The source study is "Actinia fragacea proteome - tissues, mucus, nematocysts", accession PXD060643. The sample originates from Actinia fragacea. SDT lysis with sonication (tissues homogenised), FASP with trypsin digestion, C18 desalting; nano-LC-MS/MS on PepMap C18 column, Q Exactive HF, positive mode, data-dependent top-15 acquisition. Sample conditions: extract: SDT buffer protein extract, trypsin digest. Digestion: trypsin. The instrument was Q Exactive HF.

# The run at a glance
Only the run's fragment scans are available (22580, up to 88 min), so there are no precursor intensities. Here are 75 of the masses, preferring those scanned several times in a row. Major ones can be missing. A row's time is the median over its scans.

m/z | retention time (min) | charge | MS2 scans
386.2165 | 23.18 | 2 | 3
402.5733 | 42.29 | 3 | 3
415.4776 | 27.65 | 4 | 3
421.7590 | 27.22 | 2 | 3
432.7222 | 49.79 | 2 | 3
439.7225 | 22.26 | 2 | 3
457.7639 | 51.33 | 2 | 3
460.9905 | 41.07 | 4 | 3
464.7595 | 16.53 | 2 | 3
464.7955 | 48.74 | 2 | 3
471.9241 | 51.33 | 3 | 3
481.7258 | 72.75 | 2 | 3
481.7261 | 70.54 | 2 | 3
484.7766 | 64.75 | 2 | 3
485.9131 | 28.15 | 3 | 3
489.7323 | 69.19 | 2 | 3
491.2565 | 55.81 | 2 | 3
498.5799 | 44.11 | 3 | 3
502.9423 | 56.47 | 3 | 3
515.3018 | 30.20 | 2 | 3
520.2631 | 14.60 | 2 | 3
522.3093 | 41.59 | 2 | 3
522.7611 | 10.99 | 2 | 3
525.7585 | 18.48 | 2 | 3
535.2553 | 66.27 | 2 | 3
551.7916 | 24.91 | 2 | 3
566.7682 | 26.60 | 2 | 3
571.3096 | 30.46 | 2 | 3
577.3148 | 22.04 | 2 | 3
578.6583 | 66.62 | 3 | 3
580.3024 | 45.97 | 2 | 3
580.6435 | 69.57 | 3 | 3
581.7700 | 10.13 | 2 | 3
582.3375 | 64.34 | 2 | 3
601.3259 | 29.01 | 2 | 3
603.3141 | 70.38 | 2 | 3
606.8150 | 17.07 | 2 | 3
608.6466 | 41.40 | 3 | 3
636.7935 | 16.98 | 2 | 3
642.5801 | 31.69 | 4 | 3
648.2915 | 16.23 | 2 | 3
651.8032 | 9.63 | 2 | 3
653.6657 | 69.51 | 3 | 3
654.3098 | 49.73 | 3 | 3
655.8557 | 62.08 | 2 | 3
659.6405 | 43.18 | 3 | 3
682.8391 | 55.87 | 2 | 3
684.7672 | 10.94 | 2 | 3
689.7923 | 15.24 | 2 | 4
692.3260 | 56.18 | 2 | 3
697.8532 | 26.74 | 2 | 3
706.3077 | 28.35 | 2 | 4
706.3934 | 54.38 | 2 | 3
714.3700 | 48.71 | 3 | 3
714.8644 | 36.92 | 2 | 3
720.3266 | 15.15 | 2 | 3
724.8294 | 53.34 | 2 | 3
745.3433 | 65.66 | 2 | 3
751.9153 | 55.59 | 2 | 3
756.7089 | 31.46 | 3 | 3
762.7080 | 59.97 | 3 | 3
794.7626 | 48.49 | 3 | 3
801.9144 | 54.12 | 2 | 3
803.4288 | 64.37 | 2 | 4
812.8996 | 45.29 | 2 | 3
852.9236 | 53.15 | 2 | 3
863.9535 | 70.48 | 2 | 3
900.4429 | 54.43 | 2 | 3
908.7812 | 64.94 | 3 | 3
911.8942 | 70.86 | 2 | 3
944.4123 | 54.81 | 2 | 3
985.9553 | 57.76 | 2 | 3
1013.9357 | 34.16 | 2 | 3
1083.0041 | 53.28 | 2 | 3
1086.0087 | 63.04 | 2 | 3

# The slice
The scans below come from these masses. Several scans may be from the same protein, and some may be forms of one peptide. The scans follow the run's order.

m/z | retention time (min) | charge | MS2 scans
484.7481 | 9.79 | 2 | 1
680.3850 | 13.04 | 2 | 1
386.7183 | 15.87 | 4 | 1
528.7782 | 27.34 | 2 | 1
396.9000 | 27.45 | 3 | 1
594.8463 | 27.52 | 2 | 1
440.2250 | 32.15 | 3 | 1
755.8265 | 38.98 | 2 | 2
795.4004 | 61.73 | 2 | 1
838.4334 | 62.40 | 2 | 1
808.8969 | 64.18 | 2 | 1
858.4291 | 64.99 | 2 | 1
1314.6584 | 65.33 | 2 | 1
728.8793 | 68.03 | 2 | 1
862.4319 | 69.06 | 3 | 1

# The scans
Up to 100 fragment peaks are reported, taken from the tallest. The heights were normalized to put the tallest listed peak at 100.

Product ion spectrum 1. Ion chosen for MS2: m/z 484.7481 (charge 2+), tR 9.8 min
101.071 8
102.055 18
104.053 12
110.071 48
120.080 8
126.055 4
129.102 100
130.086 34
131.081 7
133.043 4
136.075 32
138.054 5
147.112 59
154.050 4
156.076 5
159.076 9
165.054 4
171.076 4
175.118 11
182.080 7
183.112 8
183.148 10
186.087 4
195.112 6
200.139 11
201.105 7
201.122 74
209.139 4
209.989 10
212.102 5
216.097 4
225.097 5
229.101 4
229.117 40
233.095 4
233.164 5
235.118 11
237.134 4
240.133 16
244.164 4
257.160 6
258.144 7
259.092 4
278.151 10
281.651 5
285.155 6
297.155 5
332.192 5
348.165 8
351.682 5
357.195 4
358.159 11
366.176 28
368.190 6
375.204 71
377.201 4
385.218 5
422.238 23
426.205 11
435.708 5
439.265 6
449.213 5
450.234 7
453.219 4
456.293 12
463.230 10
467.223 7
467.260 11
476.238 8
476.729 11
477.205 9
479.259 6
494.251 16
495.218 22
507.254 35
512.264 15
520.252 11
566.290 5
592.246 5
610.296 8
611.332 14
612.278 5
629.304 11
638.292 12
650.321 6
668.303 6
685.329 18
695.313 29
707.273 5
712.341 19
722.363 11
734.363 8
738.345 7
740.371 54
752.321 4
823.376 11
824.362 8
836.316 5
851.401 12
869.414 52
Marked peaks: 102.055 = imm. E | 104.053 = imm. M | 110.071 = imm. H | 129.102 = y1-H2O | 130.086 = y1-NH3 | 147.112 = y1 | 201.122 = a2 | 229.117 = b2 | 278.151 = y2 | 348.165 = int EVH-H2O | 357.195 = y3-H2O | 358.159 = b3 | 366.176 = int EVH | 375.204 = y3 | 426.205 = y7-H2O 2+ | 463.230 = int EVHP | 494.251 = y4-H2O | 495.218 = int EEVH | 512.264 = y4 | 611.332 = y5 | 722.363 = y6-H2O | 740.371 = y6 | 851.401 = y7-H2O | 869.414 = y7
ID: VEEVHPMK
Certainty: 0.99
Source protein: Filamin-A-like (LOC116305872, A0A6P8IWE9, Actinia tenebrosa)

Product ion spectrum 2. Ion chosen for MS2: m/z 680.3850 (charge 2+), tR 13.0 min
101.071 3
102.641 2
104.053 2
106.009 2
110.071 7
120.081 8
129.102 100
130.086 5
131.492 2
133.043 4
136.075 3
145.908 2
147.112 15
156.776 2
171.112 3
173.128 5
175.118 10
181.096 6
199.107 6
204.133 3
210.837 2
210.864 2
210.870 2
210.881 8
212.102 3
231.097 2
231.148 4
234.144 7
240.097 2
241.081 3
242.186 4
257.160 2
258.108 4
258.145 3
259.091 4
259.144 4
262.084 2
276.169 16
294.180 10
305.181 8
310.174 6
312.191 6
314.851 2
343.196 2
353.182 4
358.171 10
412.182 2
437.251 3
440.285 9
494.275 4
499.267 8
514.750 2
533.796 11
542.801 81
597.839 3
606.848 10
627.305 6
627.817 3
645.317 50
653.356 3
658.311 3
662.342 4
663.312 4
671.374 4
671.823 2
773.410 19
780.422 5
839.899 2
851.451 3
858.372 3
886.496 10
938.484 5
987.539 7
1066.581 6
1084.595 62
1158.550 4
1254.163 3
Marked peaks: 120.081 = imm. F | 129.102 = y1-H2O | 130.086 = y1-NH3 | 147.112 = y1 | 171.112 = int PT-CO | 181.096 = int PT-H2O | 199.107 = int PT | 234.144 = y2 | 242.186 = int IK | 259.144 = b2-NH3 | 276.169 = b2 | 294.180 = int PTI-H2O | 305.181 = y3 | 312.191 = int PTI | 412.182 = int PAGDA | 440.285 = int KPTI | 494.275 = y10 2+ | 533.796 = y11-H2O 2+ | 542.801 = y11 2+ | 597.839 = y12-H2O 2+ | 606.848 = y12 2+ | 627.305 = y7-H2O | 645.317 = y7 | 671.374 = precursor-H2O 2+ | 773.410 = y8 | 886.496 = y9 | 987.539 = y10 | 1066.581 = y11-H2O | 1084.595 = y11
ID: FKPTIKPAGDASK
Certainty: 0.99
Source protein: Filamin-A-like (LOC116305872, A0A6P8IWE9, Actinia tenebrosa)

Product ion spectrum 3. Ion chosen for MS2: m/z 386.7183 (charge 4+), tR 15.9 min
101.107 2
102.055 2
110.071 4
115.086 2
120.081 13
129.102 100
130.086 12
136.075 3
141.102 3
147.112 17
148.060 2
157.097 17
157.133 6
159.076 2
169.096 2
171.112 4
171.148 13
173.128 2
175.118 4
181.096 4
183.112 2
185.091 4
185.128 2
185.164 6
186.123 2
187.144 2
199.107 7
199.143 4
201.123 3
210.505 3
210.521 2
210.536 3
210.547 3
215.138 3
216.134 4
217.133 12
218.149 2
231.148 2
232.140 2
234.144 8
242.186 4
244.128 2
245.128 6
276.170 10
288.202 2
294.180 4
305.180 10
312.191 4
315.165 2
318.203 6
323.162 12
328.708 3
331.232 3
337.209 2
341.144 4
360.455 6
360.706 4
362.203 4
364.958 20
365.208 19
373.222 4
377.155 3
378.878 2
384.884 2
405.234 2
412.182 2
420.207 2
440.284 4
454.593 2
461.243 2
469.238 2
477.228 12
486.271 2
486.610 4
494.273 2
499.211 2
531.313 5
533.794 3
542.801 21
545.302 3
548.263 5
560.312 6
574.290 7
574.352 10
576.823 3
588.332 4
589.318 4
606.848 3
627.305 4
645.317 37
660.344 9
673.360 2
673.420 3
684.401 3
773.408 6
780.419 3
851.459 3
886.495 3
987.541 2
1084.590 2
Compared with scan 2, this peptide measures about 184.09 Da heavier. Shared peaks include scan 2's y7, y8, y9, y10, y10 2+, y11, y11 2+ and y12 2+.
Marked peaks: 101.107 = imm. K | 120.081 = imm. F | 129.102 = y1-H2O | 130.086 = y1-NH3 | 147.112 = y1 | 157.097 = a2 | 185.091 = b2 | 216.134 = y2-H2O | 234.144 = y2 | 294.180 = int PTI-H2O | 305.180 = y3 | 312.191 = int PTI | 323.162 = y7 2+ | 341.144 = int PAGD | 362.203 = y11 3+ | 364.958 = y14 4+ | 365.208 = y14 4+ iso1 | 373.222 = int PFK | 412.182 = int PAGDA | 420.207 = y4 | 440.284 = int KPTI | 477.228 = y5 | 486.271 = y14 3+ | 494.273 = y10 2+ | 499.211 = int PAGDAS | 533.794 = y11-H2O 2+ | 542.801 = y11 2+ | 548.263 = y6 | 606.848 = y12 2+ | 627.305 = y7-H2O | 645.317 = y7 | 684.401 = int PFKPTI | 773.408 = y8 | 886.495 = y9 | 987.541 = y10 | 1084.590 = y11
ID: SPFKPTIKPAGDASK
Certainty: 0.99
Source protein: Filamin-A-like (LOC116305872, A0A6P8IWE9, Actinia tenebrosa)

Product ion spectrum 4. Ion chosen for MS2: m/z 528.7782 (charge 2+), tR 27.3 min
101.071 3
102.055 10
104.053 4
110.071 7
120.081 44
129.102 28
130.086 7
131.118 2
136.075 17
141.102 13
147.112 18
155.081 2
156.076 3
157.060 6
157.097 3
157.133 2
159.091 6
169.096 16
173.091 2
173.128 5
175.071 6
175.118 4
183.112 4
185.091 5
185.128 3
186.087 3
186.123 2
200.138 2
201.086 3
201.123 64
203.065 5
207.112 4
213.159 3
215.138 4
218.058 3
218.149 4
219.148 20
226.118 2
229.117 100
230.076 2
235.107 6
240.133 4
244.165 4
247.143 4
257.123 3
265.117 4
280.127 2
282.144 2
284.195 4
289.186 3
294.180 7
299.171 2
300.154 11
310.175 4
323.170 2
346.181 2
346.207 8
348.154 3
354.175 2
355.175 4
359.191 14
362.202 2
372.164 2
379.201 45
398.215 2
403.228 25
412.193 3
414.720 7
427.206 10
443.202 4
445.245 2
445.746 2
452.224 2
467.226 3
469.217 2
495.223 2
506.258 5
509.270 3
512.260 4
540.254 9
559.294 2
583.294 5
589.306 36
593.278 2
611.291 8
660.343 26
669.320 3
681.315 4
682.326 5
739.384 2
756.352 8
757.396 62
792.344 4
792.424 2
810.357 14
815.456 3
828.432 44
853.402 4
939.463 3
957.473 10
Marked peaks: 102.055 = imm. E | 129.102 = y1-H2O | 130.086 = y1-NH3 | 141.102 = int AP-CO | 147.112 = y1 | 159.091 = imm. W | 169.096 = int AP | 173.091 = int EA-CO | 186.087 = int GGA | 200.138 = y2-H2O | 201.086 = int EA | 201.123 = a2 | 218.149 = y2 | 229.117 = b2 | 240.133 = int APA | 257.123 = int GGAA | 282.144 = b3-H2O | 289.186 = y3 | 300.154 = b3 | 346.207 = y4 | 355.175 = int PAW | 372.164 = int AWGG | 379.201 = y8 2+ | 403.228 = y5 | 412.193 = int PAWG | 414.720 = y9 2+ | 469.217 = int PAWGG | 540.254 = int PAWGGA | 589.306 = y6 | 660.343 = y7 | 757.396 = y8 | 828.432 = y9 | 939.463 = y10-H2O | 957.473 = y10
ID: VEAPAWGGAAK
Certainty: 0.99
Source protein: Filamin-A-like (LOC116305872, A0A6P8IWE9, Actinia tenebrosa)

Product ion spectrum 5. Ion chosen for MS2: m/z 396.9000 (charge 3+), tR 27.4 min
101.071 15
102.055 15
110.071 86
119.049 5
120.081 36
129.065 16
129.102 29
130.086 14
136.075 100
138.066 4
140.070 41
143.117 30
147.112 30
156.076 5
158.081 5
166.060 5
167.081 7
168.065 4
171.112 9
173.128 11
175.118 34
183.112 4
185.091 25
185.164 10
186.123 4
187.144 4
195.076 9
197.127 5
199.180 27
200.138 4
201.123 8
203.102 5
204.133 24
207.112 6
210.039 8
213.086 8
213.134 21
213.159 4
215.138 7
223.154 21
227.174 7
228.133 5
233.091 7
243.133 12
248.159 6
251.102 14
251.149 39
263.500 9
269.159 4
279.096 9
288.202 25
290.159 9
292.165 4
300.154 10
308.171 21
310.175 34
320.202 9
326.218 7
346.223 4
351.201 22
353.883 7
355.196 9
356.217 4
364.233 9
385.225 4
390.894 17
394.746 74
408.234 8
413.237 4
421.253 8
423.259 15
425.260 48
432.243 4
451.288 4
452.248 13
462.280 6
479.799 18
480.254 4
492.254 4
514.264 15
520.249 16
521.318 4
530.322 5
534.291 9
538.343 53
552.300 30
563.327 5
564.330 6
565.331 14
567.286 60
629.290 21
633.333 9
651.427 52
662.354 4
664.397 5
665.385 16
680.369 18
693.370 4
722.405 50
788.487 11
Marked peaks: 102.055 = a1 | 110.071 = imm. H | 175.118 = y1 | 203.102 = a2 | 213.086 = b2-H2O | 213.134 = y3 2+ | 288.202 = y2 | 308.171 = int GIH | 320.202 = y8 3+ | 326.218 = y5 2+ | 353.883 = y9 3+ | 364.233 = int IHL | 390.894 = precursor-H2O 3+ | 394.746 = y6 2+ | 408.234 = y3-NH3 | 421.253 = int GIHL | 425.260 = y3 | 451.288 = y7 2+ | 479.799 = y8 2+ | 520.249 = b5-H2O | 521.318 = y4-NH3 | 530.322 = y9 2+ | 538.343 = y4 | 633.333 = b6-H2O | 651.427 = y5 | 788.487 = y6
ID: ETGIHLIHIR
Certainty: 0.99
Source protein: Filamin-A-like (LOC116305872, A0A6P8IWE9, Actinia tenebrosa)

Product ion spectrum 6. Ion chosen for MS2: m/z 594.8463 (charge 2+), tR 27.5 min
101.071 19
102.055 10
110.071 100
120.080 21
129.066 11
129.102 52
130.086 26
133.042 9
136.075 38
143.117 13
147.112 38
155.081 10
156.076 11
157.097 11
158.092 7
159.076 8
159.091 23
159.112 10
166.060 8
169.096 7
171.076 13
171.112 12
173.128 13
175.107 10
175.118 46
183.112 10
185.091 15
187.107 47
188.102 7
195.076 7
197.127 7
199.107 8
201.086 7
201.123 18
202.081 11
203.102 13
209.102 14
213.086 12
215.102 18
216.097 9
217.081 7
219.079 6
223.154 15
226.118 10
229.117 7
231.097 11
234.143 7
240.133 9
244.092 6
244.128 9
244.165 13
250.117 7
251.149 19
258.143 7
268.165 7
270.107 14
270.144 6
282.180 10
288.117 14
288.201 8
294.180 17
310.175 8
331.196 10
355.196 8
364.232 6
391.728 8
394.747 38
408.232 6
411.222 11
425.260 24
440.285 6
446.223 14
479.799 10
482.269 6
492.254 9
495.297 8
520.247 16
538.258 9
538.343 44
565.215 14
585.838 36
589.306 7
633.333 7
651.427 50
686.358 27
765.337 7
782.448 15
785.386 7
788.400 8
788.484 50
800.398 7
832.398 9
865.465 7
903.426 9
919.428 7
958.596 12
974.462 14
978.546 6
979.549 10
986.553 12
The same neutral mass as scan 5, in a different charge state and at about the same time. The peaks in common include scan 5's y1, y2, y3, y4, y5, y6, y6 2+ and y8 2+.
Marked peaks: 102.055 = a1 | 110.071 = imm. H | 158.092 = y1-NH3 | 175.118 = y1 | 203.102 = a2 | 213.086 = b2-H2O | 231.097 = b2 | 270.107 = b3-H2O | 288.117 = b3 | 288.201 = y2 | 364.232 = int IHL | 394.747 = y6 2+ | 408.232 = y3-NH3 | 425.260 = y3 | 479.799 = y8 2+ | 520.247 = b5-H2O | 538.258 = b5 | 538.343 = y4 | 585.838 = precursor-H2O 2+ | 633.333 = b6-H2O | 651.427 = y5 | 788.484 = y6 | 958.596 = y8
ID: ETGIHLIHIR
Certainty: 0.99
Source protein: Filamin-A-like (LOC116305872, A0A6P8IWE9, Actinia tenebrosa)

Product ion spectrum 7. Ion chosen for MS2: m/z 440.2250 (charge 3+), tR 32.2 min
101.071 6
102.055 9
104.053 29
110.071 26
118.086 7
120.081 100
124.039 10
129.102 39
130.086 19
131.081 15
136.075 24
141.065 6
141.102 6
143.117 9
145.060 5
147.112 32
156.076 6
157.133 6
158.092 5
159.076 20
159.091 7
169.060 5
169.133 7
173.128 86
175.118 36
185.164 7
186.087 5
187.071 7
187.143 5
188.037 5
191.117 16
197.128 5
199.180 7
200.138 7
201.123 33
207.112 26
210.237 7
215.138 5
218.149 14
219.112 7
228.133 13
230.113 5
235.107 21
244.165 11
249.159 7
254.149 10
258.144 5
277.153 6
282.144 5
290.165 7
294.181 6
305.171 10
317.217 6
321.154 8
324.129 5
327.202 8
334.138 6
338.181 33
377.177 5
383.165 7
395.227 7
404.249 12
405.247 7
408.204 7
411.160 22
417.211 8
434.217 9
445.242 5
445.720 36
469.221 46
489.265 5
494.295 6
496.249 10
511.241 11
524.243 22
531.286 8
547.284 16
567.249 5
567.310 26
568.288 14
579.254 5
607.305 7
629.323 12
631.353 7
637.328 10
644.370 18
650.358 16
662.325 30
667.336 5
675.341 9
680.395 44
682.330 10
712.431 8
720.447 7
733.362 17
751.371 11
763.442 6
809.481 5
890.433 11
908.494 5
Marked peaks: 102.055 = imm. E | 104.053 = imm. M | 110.071 = imm. H | 136.075 = imm. Y | 145.060 = b2 | 158.092 = y1-NH3 | 175.118 = y1 | 321.154 = y2-NH3 | 324.129 = int GEH | 327.202 = int INV | 338.181 = y2 | 383.165 = a4 | 411.160 = b4 | 417.211 = b8-NH3 2+ | 434.217 = precursor-H2O 3+ | 469.221 = y3 | 496.249 = a5 | 524.243 = b5 | 568.288 = y4 | 607.305 = y10-H2O 2+ | 637.328 = b6 | 682.330 = y5 | 733.362 = b7-H2O | 751.371 = b7 | 908.494 = y7
ID: SGEHIINVMYR
Certainty: 0.99
Source protein: Filamin-A-like (LOC116305872, A0A6P8IWE9, Actinia tenebrosa)

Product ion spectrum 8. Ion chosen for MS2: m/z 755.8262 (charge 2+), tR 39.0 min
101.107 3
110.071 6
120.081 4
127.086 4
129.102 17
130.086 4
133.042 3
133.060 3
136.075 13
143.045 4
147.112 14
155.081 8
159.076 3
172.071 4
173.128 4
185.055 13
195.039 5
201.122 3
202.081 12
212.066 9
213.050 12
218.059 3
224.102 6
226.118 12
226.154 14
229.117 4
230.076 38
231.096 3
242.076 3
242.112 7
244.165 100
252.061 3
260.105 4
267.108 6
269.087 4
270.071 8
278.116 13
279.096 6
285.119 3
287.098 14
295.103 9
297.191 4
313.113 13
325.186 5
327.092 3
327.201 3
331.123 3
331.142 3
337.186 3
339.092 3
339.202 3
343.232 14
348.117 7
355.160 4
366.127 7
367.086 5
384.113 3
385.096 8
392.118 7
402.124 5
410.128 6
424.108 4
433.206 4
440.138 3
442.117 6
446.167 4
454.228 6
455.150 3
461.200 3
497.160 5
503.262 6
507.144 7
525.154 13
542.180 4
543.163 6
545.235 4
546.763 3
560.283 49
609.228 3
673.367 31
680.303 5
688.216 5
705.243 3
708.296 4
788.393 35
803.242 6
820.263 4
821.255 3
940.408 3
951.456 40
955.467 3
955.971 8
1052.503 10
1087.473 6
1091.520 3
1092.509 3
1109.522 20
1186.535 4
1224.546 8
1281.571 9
Marked peaks: 101.107 = imm. K | 129.102 = y1-H2O | 130.086 = y1-NH3 | 133.042 = imm. C(cam) | 136.075 = imm. Y | 147.112 = y1 | 159.076 = int GT | 172.071 = int NG | 201.122 = int DI-CO | 202.081 = a2 | 212.066 = b2-H2O | 213.050 = b2-NH3 | 218.059 = int GC[+57.0215] | 226.154 = y2-H2O | 229.117 = int DI | 230.076 = b2 | 244.165 = y2 | 260.105 = int C[+57.0215]V | 269.087 = b3-H2O | 270.071 = b3-NH3 | 279.096 = int YD | 287.098 = b3 | 331.123 = int GDGT | 331.142 = int IGC[+57.0215] | 343.232 = y3 | 384.113 = b4-H2O | 385.096 = b4-NH3 | 402.124 = b4 | 442.117 = b5-NH3 | 446.167 = int DIGC[+57.0215] | 503.262 = y4 | 542.180 = b6-H2O | 543.163 = b6-NH3 | 560.283 = y5 | 673.367 = y6 | 705.243 = b7-H2O | 788.393 = y7 | 821.255 = b8-NH3 | 951.456 = y8 | 1052.503 = y9 | 1091.520 = y10-H2O | 1109.522 = y10 | 1224.546 = y11 | 1281.571 = y12
ID: DNGDGTYDIGC[+57.0215]VPK
Certainty: 0.99
Source protein: Filamin-A-like (LOC116305872, A0A6P8IWE9, Actinia tenebrosa)

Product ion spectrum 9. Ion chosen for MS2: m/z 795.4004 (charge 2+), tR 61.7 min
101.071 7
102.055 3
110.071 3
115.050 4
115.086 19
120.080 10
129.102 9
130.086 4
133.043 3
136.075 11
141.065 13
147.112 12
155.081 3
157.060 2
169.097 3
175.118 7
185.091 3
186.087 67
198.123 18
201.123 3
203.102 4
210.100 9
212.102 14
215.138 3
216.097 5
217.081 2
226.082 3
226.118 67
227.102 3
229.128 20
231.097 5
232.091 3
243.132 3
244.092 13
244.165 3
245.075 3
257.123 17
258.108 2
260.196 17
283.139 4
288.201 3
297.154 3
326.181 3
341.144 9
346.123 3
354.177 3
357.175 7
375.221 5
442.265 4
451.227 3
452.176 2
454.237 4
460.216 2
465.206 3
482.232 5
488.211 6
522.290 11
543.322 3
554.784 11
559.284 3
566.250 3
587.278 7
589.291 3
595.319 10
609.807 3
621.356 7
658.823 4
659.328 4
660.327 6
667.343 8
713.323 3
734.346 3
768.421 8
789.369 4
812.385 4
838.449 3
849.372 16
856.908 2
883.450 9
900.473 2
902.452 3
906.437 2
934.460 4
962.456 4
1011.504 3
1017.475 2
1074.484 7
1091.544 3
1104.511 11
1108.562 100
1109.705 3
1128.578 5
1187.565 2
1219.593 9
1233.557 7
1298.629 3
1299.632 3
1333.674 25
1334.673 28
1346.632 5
Marked peaks: 101.071 = imm. Q | 115.050 = b2 | 120.080 = imm. F | 129.102 = y1-H2O | 130.086 = y1-NH3 | 147.112 = y1 | 169.097 = int AP | 186.087 = b3 | 198.123 = int PQ-CO | 216.097 = int QD-CO | 226.118 = int PQ | 229.128 = a4 | 244.092 = int QD | 257.123 = b4 | 260.196 = y2 | 297.154 = int APQ | 326.181 = a5 | 341.144 = int PQD | 354.177 = b5 | 375.221 = y3 | 451.227 = int PQPQ | 454.237 = a6 | 465.206 = b6-NH3 | 482.232 = b6 | 488.211 = int PQDF | 522.290 = y4 | 554.784 = y9 2+ | 566.250 = int PQPQD | 587.278 = int PQDFV | 609.807 = y10-H2O 2+ | 621.356 = y5 | 658.823 = y11-NH3 2+ | 659.328 = y11-NH3 2+ iso1 | 667.343 = y11 2+ | 713.323 = int PQPQDF | 734.346 = int PQDFVF | 768.421 = y6 | 883.450 = y7 | 1011.504 = y8 | 1091.544 = y9-NH3 | 1108.562 = y9 | 1219.593 = y10-NH3 | 1333.674 = y11 | 1334.673 = y11 iso1
ID: GGAAPQPQDFVFDLK
Certainty: 0.99
Source protein: Filamin-A-like (LOC116305872, A0A6P8IWE9, Actinia tenebrosa)

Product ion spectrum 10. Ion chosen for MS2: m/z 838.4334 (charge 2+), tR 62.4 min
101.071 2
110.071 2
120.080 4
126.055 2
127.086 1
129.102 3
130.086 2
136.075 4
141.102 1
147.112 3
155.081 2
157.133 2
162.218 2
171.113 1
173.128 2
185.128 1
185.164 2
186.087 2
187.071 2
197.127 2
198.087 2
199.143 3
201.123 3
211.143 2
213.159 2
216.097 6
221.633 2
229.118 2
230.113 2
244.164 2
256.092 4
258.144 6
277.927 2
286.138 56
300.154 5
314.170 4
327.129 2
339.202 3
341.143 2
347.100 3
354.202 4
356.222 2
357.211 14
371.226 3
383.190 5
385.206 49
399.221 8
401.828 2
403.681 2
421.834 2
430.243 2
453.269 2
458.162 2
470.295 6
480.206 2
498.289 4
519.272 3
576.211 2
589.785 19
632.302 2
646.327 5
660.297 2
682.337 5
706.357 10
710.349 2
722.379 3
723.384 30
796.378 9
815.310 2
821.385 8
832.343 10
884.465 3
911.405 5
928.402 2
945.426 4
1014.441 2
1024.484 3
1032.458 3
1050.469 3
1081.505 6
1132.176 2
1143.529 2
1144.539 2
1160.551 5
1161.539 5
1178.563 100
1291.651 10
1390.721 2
Marked peaks: 127.086 = int PG-CO | 129.102 = y1-H2O | 130.086 = y1-NH3 | 136.075 = imm. Y | 147.112 = y1 | 155.081 = int PG | 171.113 = int GL | 173.128 = int LS-CO | 185.164 = int VI-CO | 187.071 = b2 | 199.143 = int VV | 201.123 = int LS | 211.143 = int IP | 213.159 = int VI | 229.118 = int LD | 258.144 = a3 | 286.138 = b3 | 314.170 = int DVV | 357.211 = a4 | 383.190 = int PGLD | 385.206 = b4 | 470.295 = a5 | 498.289 = b5 | 519.272 = y5 | 589.785 = y11 2+ | 646.327 = y12 2+ | 660.297 = int PGLDNY | 682.337 = y6 | 796.378 = y7 | 911.405 = y8 | 1024.484 = y9 | 1081.505 = y10 | 1160.551 = y11-H2O | 1161.539 = y11-NH3 | 1178.563 = y11 | 1291.651 = y12 | 1390.721 = y13
ID: ADVVIPGLDNYGDLSK
Certainty: 0.99
Source protein: Filamin-A-like (LOC116305872, A0A6P8IWE9, Actinia tenebrosa)

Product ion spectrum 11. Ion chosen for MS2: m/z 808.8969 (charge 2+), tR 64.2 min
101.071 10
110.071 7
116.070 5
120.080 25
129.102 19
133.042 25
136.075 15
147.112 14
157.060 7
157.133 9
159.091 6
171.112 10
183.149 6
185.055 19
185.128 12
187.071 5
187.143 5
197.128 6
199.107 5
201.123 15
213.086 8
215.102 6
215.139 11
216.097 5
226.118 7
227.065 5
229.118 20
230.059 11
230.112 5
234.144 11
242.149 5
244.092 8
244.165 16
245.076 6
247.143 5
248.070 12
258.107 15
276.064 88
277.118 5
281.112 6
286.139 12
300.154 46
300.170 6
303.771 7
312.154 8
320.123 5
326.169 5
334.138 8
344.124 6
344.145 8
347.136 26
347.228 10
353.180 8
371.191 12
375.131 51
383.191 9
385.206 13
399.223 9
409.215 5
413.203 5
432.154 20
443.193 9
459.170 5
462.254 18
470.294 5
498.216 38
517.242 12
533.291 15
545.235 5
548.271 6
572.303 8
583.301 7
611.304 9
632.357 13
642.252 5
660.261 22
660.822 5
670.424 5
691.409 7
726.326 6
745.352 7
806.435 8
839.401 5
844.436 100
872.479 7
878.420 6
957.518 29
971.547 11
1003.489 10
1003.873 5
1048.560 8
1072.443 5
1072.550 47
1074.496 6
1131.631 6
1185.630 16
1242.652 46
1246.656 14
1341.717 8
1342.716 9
Marked peaks: 129.102 = y1-H2O | 133.042 = a1 | 147.112 = y1 | 171.112 = int GL | 187.071 = int AD | 201.123 = int IS | 213.086 = int PD | 215.102 = int DV | 229.118 = int LD | 234.144 = y2 | 248.070 = a2 | 276.064 = b2 | 286.139 = int GLD | 300.154 = int ADI | 312.154 = int PDV | 326.169 = int DIP | 347.136 = a3 | 347.228 = y3 | 375.131 = b3 | 383.191 = int PDVA | 385.206 = int DVGL | 399.223 = int GLDI | 432.154 = b4 | 462.254 = y4 | 498.216 = int PDVAD | 517.242 = a5 | 533.291 = y5 | 545.235 = b5 | 611.304 = int PDVADI | 632.357 = y6 | 642.252 = b6-H2O | 660.261 = b6 | 844.436 = y8 | 957.518 = y9 | 1072.550 = y10 | 1185.630 = y11 | 1242.652 = y12 | 1341.717 = y13 | 1342.716 = y13 iso1
ID: C[+57.0215]DVGLDIPDVADISK
Certainty: 0.99
Source protein: Filamin-A-like (LOC116305872, A0A6P8IWE9, Actinia tenebrosa)

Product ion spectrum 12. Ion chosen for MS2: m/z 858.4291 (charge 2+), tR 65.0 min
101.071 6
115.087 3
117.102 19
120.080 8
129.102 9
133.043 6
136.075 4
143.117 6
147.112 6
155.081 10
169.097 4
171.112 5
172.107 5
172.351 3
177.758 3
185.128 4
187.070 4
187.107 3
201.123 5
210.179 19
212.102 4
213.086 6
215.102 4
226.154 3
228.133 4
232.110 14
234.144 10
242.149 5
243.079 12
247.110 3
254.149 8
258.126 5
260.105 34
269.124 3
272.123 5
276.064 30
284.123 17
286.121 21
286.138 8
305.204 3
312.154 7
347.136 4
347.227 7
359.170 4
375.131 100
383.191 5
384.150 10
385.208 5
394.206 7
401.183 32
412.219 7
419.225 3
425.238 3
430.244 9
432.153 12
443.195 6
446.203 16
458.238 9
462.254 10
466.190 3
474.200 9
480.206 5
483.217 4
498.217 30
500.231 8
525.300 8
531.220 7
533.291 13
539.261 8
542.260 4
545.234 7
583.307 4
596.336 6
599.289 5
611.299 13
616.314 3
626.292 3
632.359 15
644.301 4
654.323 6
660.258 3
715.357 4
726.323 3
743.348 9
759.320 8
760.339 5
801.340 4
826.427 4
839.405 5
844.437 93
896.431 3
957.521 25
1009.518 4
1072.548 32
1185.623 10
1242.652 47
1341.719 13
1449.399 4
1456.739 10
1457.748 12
Against scan 11, the neutral mass is about 99.06 Da heavier. The peaks in common include that scan's y5, y6, y8, y9, y10, y11, y12 and y13. Shifted by that mass: scan 11's b2 to 375.131 (b3 here), b3 to 474.200 (b4 here), b4 to 531.220 (b5 here), b5 to 644.301 (b6 here).
Marked peaks: 129.102 = y1-H2O | 133.043 = imm. C(cam) | 143.117 = int GL-CO | 147.112 = y1 | 171.112 = int GL | 187.070 = int AD | 187.107 = int DV-CO | 201.123 = int IS | 213.086 = int PD | 215.102 = int DV | 232.110 = a2 | 234.144 = y2 | 260.105 = b2 | 272.123 = int DVG | 276.064 = int C[+57.0215]D | 286.138 = int GLD | 312.154 = int PDV | 347.136 = a3 | 347.227 = y3 | 375.131 = b3 | 383.191 = int PDVA | 385.208 = int DVGL | 425.238 = int IPDV | 432.153 = int C[+57.0215]DVG | 446.203 = a4 | 462.254 = y4 | 474.200 = b4 | 498.217 = int PDVAD | 531.220 = b5 | 533.291 = y5 | 611.299 = int PDVADI | 626.292 = b6-H2O | 632.359 = y6 | 644.301 = b6 | 826.427 = y8-H2O | 844.437 = y8 | 957.521 = y9 | 1072.548 = y10 | 1185.623 = y11 | 1242.652 = y12 | 1341.719 = y13 | 1456.739 = y14 | 1457.748 = y14 iso1
ID: VC[+57.0215]DVGLDIPDVADISK
Certainty: 0.99
Source protein: Filamin-A-like (LOC116305872, A0A6P8IWE9, Actinia tenebrosa)

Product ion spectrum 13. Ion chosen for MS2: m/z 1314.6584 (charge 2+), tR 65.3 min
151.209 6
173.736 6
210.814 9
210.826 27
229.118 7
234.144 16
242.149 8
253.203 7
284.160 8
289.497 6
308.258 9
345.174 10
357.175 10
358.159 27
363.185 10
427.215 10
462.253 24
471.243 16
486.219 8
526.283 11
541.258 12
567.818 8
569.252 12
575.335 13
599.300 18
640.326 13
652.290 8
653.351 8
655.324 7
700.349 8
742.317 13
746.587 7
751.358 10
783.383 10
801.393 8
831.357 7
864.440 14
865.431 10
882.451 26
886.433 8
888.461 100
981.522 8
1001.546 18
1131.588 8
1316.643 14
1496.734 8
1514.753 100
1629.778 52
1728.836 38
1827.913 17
Marked peaks: 229.118 = int DL | 234.144 = y2 | 242.149 = int LQ | 345.174 = y3-H2O | 357.175 = int DLQ | 358.159 = b3 | 363.185 = y3 | 427.215 = int ELPS | 462.253 = y4 | 471.243 = b4 | 486.219 = int EDLQ | 526.283 = int PSEIV | 575.335 = y5 | 599.300 = b5 | 655.324 = int PSEIVE | 700.349 = b6 | 783.383 = b7-H2O | 801.393 = b7 | 882.451 = b8-H2O | 888.461 = y8 | 981.522 = b9-H2O | 1001.546 = y9 | 1316.643 = y12 | 1496.734 = y14-H2O | 1514.753 = y14 | 1629.778 = y15 | 1728.836 = y16 | 1827.913 = y17
ID: IEDLQTTVVDPTGEELPSEIVESK
Certainty: 0.99
Source protein: Filamin-A-like (LOC116305872, A0A6P8IWE9, Actinia tenebrosa)

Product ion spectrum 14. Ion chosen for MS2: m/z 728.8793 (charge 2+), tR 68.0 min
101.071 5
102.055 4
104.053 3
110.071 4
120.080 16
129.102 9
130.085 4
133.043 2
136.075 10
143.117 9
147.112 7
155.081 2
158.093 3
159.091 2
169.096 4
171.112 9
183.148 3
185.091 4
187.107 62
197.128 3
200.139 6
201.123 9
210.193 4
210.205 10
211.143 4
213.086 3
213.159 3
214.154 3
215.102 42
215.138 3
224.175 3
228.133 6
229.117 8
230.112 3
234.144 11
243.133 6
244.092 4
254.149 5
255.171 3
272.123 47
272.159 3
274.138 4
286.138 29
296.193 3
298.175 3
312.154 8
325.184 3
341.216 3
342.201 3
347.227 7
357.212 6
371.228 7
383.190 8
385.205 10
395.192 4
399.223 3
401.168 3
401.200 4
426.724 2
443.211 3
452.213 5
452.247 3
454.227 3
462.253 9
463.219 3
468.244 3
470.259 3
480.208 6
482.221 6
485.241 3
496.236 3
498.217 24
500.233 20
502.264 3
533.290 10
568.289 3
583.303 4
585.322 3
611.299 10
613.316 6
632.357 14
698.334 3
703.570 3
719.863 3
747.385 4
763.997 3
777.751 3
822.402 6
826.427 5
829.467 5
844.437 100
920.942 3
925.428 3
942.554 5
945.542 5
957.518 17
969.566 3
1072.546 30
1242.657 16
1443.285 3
Compared with scan 11, this peptide measures about 160.04 Da lighter. Recurring here: that scan's y3, y4, y5, y6, y8, y9, y10 and y12. Shifted by that mass: scan 11's b3 to 215.102 (b2 here), b4 to 272.123 (b3 here), b5 to 385.205 (b4 here), b6 to 500.233 (b5 here).
Marked peaks: 129.102 = y1-H2O | 130.085 = y1-NH3 | 143.117 = int GL-CO | 147.112 = y1 | 171.112 = int GL | 183.148 = int IP-CO | 185.091 = int PD-CO | 187.107 = a2 | 201.123 = int IS | 211.143 = int IP | 213.086 = int PD | 215.102 = b2 | 229.117 = int LD | 234.144 = y2 | 272.123 = b3 | 286.138 = int GLD | 312.154 = int PDV | 342.201 = int LDI | 347.227 = y3 | 357.212 = a4 | 383.190 = int PDVA | 385.205 = b4 | 399.223 = int GLDI | 401.168 = int DVAD | 462.253 = y4 | 470.259 = y9-H2O 2+ | 482.221 = b5-H2O | 498.217 = int PDVAD | 500.233 = b5 | 533.290 = y5 | 585.322 = a6 | 611.299 = int PDVADI | 613.316 = b6 | 632.357 = y6 | 747.385 = y7 | 826.427 = y8-H2O | 844.437 = y8 | 957.518 = y9 | 1072.546 = y10 | 1242.657 = y12
ID: DVGLDIPDVADISK
Certainty: 0.99
Source protein: Filamin-A-like (LOC116305872, A0A6P8IWE9, Actinia tenebrosa)

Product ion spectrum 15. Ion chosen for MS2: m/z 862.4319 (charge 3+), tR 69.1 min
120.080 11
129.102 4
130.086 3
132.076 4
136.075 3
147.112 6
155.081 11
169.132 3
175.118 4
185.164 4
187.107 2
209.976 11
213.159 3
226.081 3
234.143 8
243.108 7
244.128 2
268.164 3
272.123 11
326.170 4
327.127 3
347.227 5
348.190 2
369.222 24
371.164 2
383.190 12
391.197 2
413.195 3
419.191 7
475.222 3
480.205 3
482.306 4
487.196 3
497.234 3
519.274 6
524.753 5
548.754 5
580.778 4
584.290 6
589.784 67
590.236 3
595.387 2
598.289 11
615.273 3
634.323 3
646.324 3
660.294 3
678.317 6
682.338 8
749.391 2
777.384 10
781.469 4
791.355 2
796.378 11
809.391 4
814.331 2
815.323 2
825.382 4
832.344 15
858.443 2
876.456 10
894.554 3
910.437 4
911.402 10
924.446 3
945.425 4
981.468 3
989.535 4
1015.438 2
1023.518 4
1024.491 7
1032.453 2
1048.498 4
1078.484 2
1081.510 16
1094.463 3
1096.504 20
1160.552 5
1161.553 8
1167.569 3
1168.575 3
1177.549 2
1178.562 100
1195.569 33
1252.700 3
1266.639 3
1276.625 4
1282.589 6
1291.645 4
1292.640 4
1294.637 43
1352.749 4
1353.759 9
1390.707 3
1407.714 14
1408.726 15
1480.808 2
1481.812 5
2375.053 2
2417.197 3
Against scan 10, this peptide measures about 909.42 Da heavier. Recurring here: that scan's y8, y9, y10, y11, y11 2+, y12, y12 2+ and y13. Moved by the same mass: that scan's b2 to 1096.504 (b11 here), b3 to 1195.569 (b12 here), b4 to 1294.637 (b13 here), b5 to 1407.714 (b14 here).
Marked peaks: 120.080 = imm. F | 129.102 = y1-H2O | 130.086 = y1-NH3 | 136.075 = imm. Y | 147.112 = y1 | 155.081 = int PG | 185.164 = int VI-CO | 213.159 = int VI | 234.143 = y2 | 244.128 = a3 | 268.164 = int IPG | 272.123 = b3 | 347.227 = y3 | 383.190 = int PGLD | 391.197 = a4 | 419.191 = b4 | 497.234 = int PGLDN | 519.274 = y5 | 548.754 = b11 2+ | 580.778 = y11-H2O 2+ | 589.784 = y11 2+ | 598.289 = b12 2+ | 646.324 = y12 2+ | 660.294 = int PGLDNY | 682.338 = y6 | 796.378 = y7 | 809.391 = b8 | 910.437 = b9 | 911.402 = y8 | 981.468 = b10 | 1024.491 = y9 | 1078.484 = b11-H2O | 1081.510 = y10 | 1096.504 = b11 | 1160.552 = y11-H2O | 1167.569 = b23-H2O 2+ | 1177.549 = b12-H2O | 1178.562 = y11 | 1195.569 = b12 | 1266.639 = a13 | 1276.625 = b13-H2O | 1291.645 = y12 | 1292.640 = y12 iso1 | 1294.637 = b13 | 1390.707 = y13 | 1407.714 = b14 | 1408.726 = b14 iso1
ID: GDVFPVGHTADVVIPGLDNYGDLSK
Certainty: 0.99
Source protein: Filamin-A-like (LOC116305872, A0A6P8IWE9, Actinia tenebrosa)

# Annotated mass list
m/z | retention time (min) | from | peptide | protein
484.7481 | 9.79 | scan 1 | VEEVHPMK | Filamin-A-like (A0A6P8IWE9)
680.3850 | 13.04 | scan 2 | FKPTIKPAGDASK | Filamin-A-like (A0A6P8IWE9)
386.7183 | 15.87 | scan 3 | SPFKPTIKPAGDASK | Filamin-A-like (A0A6P8IWE9)
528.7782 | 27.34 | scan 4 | VEAPAWGGAAK | Filamin-A-like (A0A6P8IWE9)
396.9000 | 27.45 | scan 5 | ETGIHLIHIR | Filamin-A-like (A0A6P8IWE9)
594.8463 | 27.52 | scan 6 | ETGIHLIHIR | Filamin-A-like (A0A6P8IWE9)
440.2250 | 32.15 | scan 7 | SGEHIINVMYR | Filamin-A-like (A0A6P8IWE9)
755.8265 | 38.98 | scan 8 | DNGDGTYDIGC[+57.0215]VPK | Filamin-A-like (A0A6P8IWE9)
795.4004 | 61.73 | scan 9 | GGAAPQPQDFVFDLK | Filamin-A-like (A0A6P8IWE9)
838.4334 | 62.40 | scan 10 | ADVVIPGLDNYGDLSK | Filamin-A-like (A0A6P8IWE9)
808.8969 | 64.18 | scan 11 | C[+57.0215]DVGLDIPDVADISK | Filamin-A-like (A0A6P8IWE9)
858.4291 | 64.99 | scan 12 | VC[+57.0215]DVGLDIPDVADISK | Filamin-A-like (A0A6P8IWE9)
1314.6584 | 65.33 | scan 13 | IEDLQTTVVDPTGEELPSEIVESK | Filamin-A-like (A0A6P8IWE9)
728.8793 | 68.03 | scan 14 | DVGLDIPDVADISK | Filamin-A-like (A0A6P8IWE9)
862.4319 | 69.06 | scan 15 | GDVFPVGHTADVVIPGLDNYGDLSK | Filamin-A-like (A0A6P8IWE9)

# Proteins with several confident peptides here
- Scans 1, 2, 3, 4, 5, 6, 7, 8, 9, 10, 11, 12, 13, 14 and 15: 14 peptides of Filamin-A-like (LOC116305872, A0A6P8IWE9, Actinia tenebrosa). These scans cover residues 1409-1423, 1573-1586, 1722-1737, 1801-1825, 1948-1957, 2067-2074, 2457-2471, 2475-2498, 2511-2521 and 2534-2544 of its 2923 residues.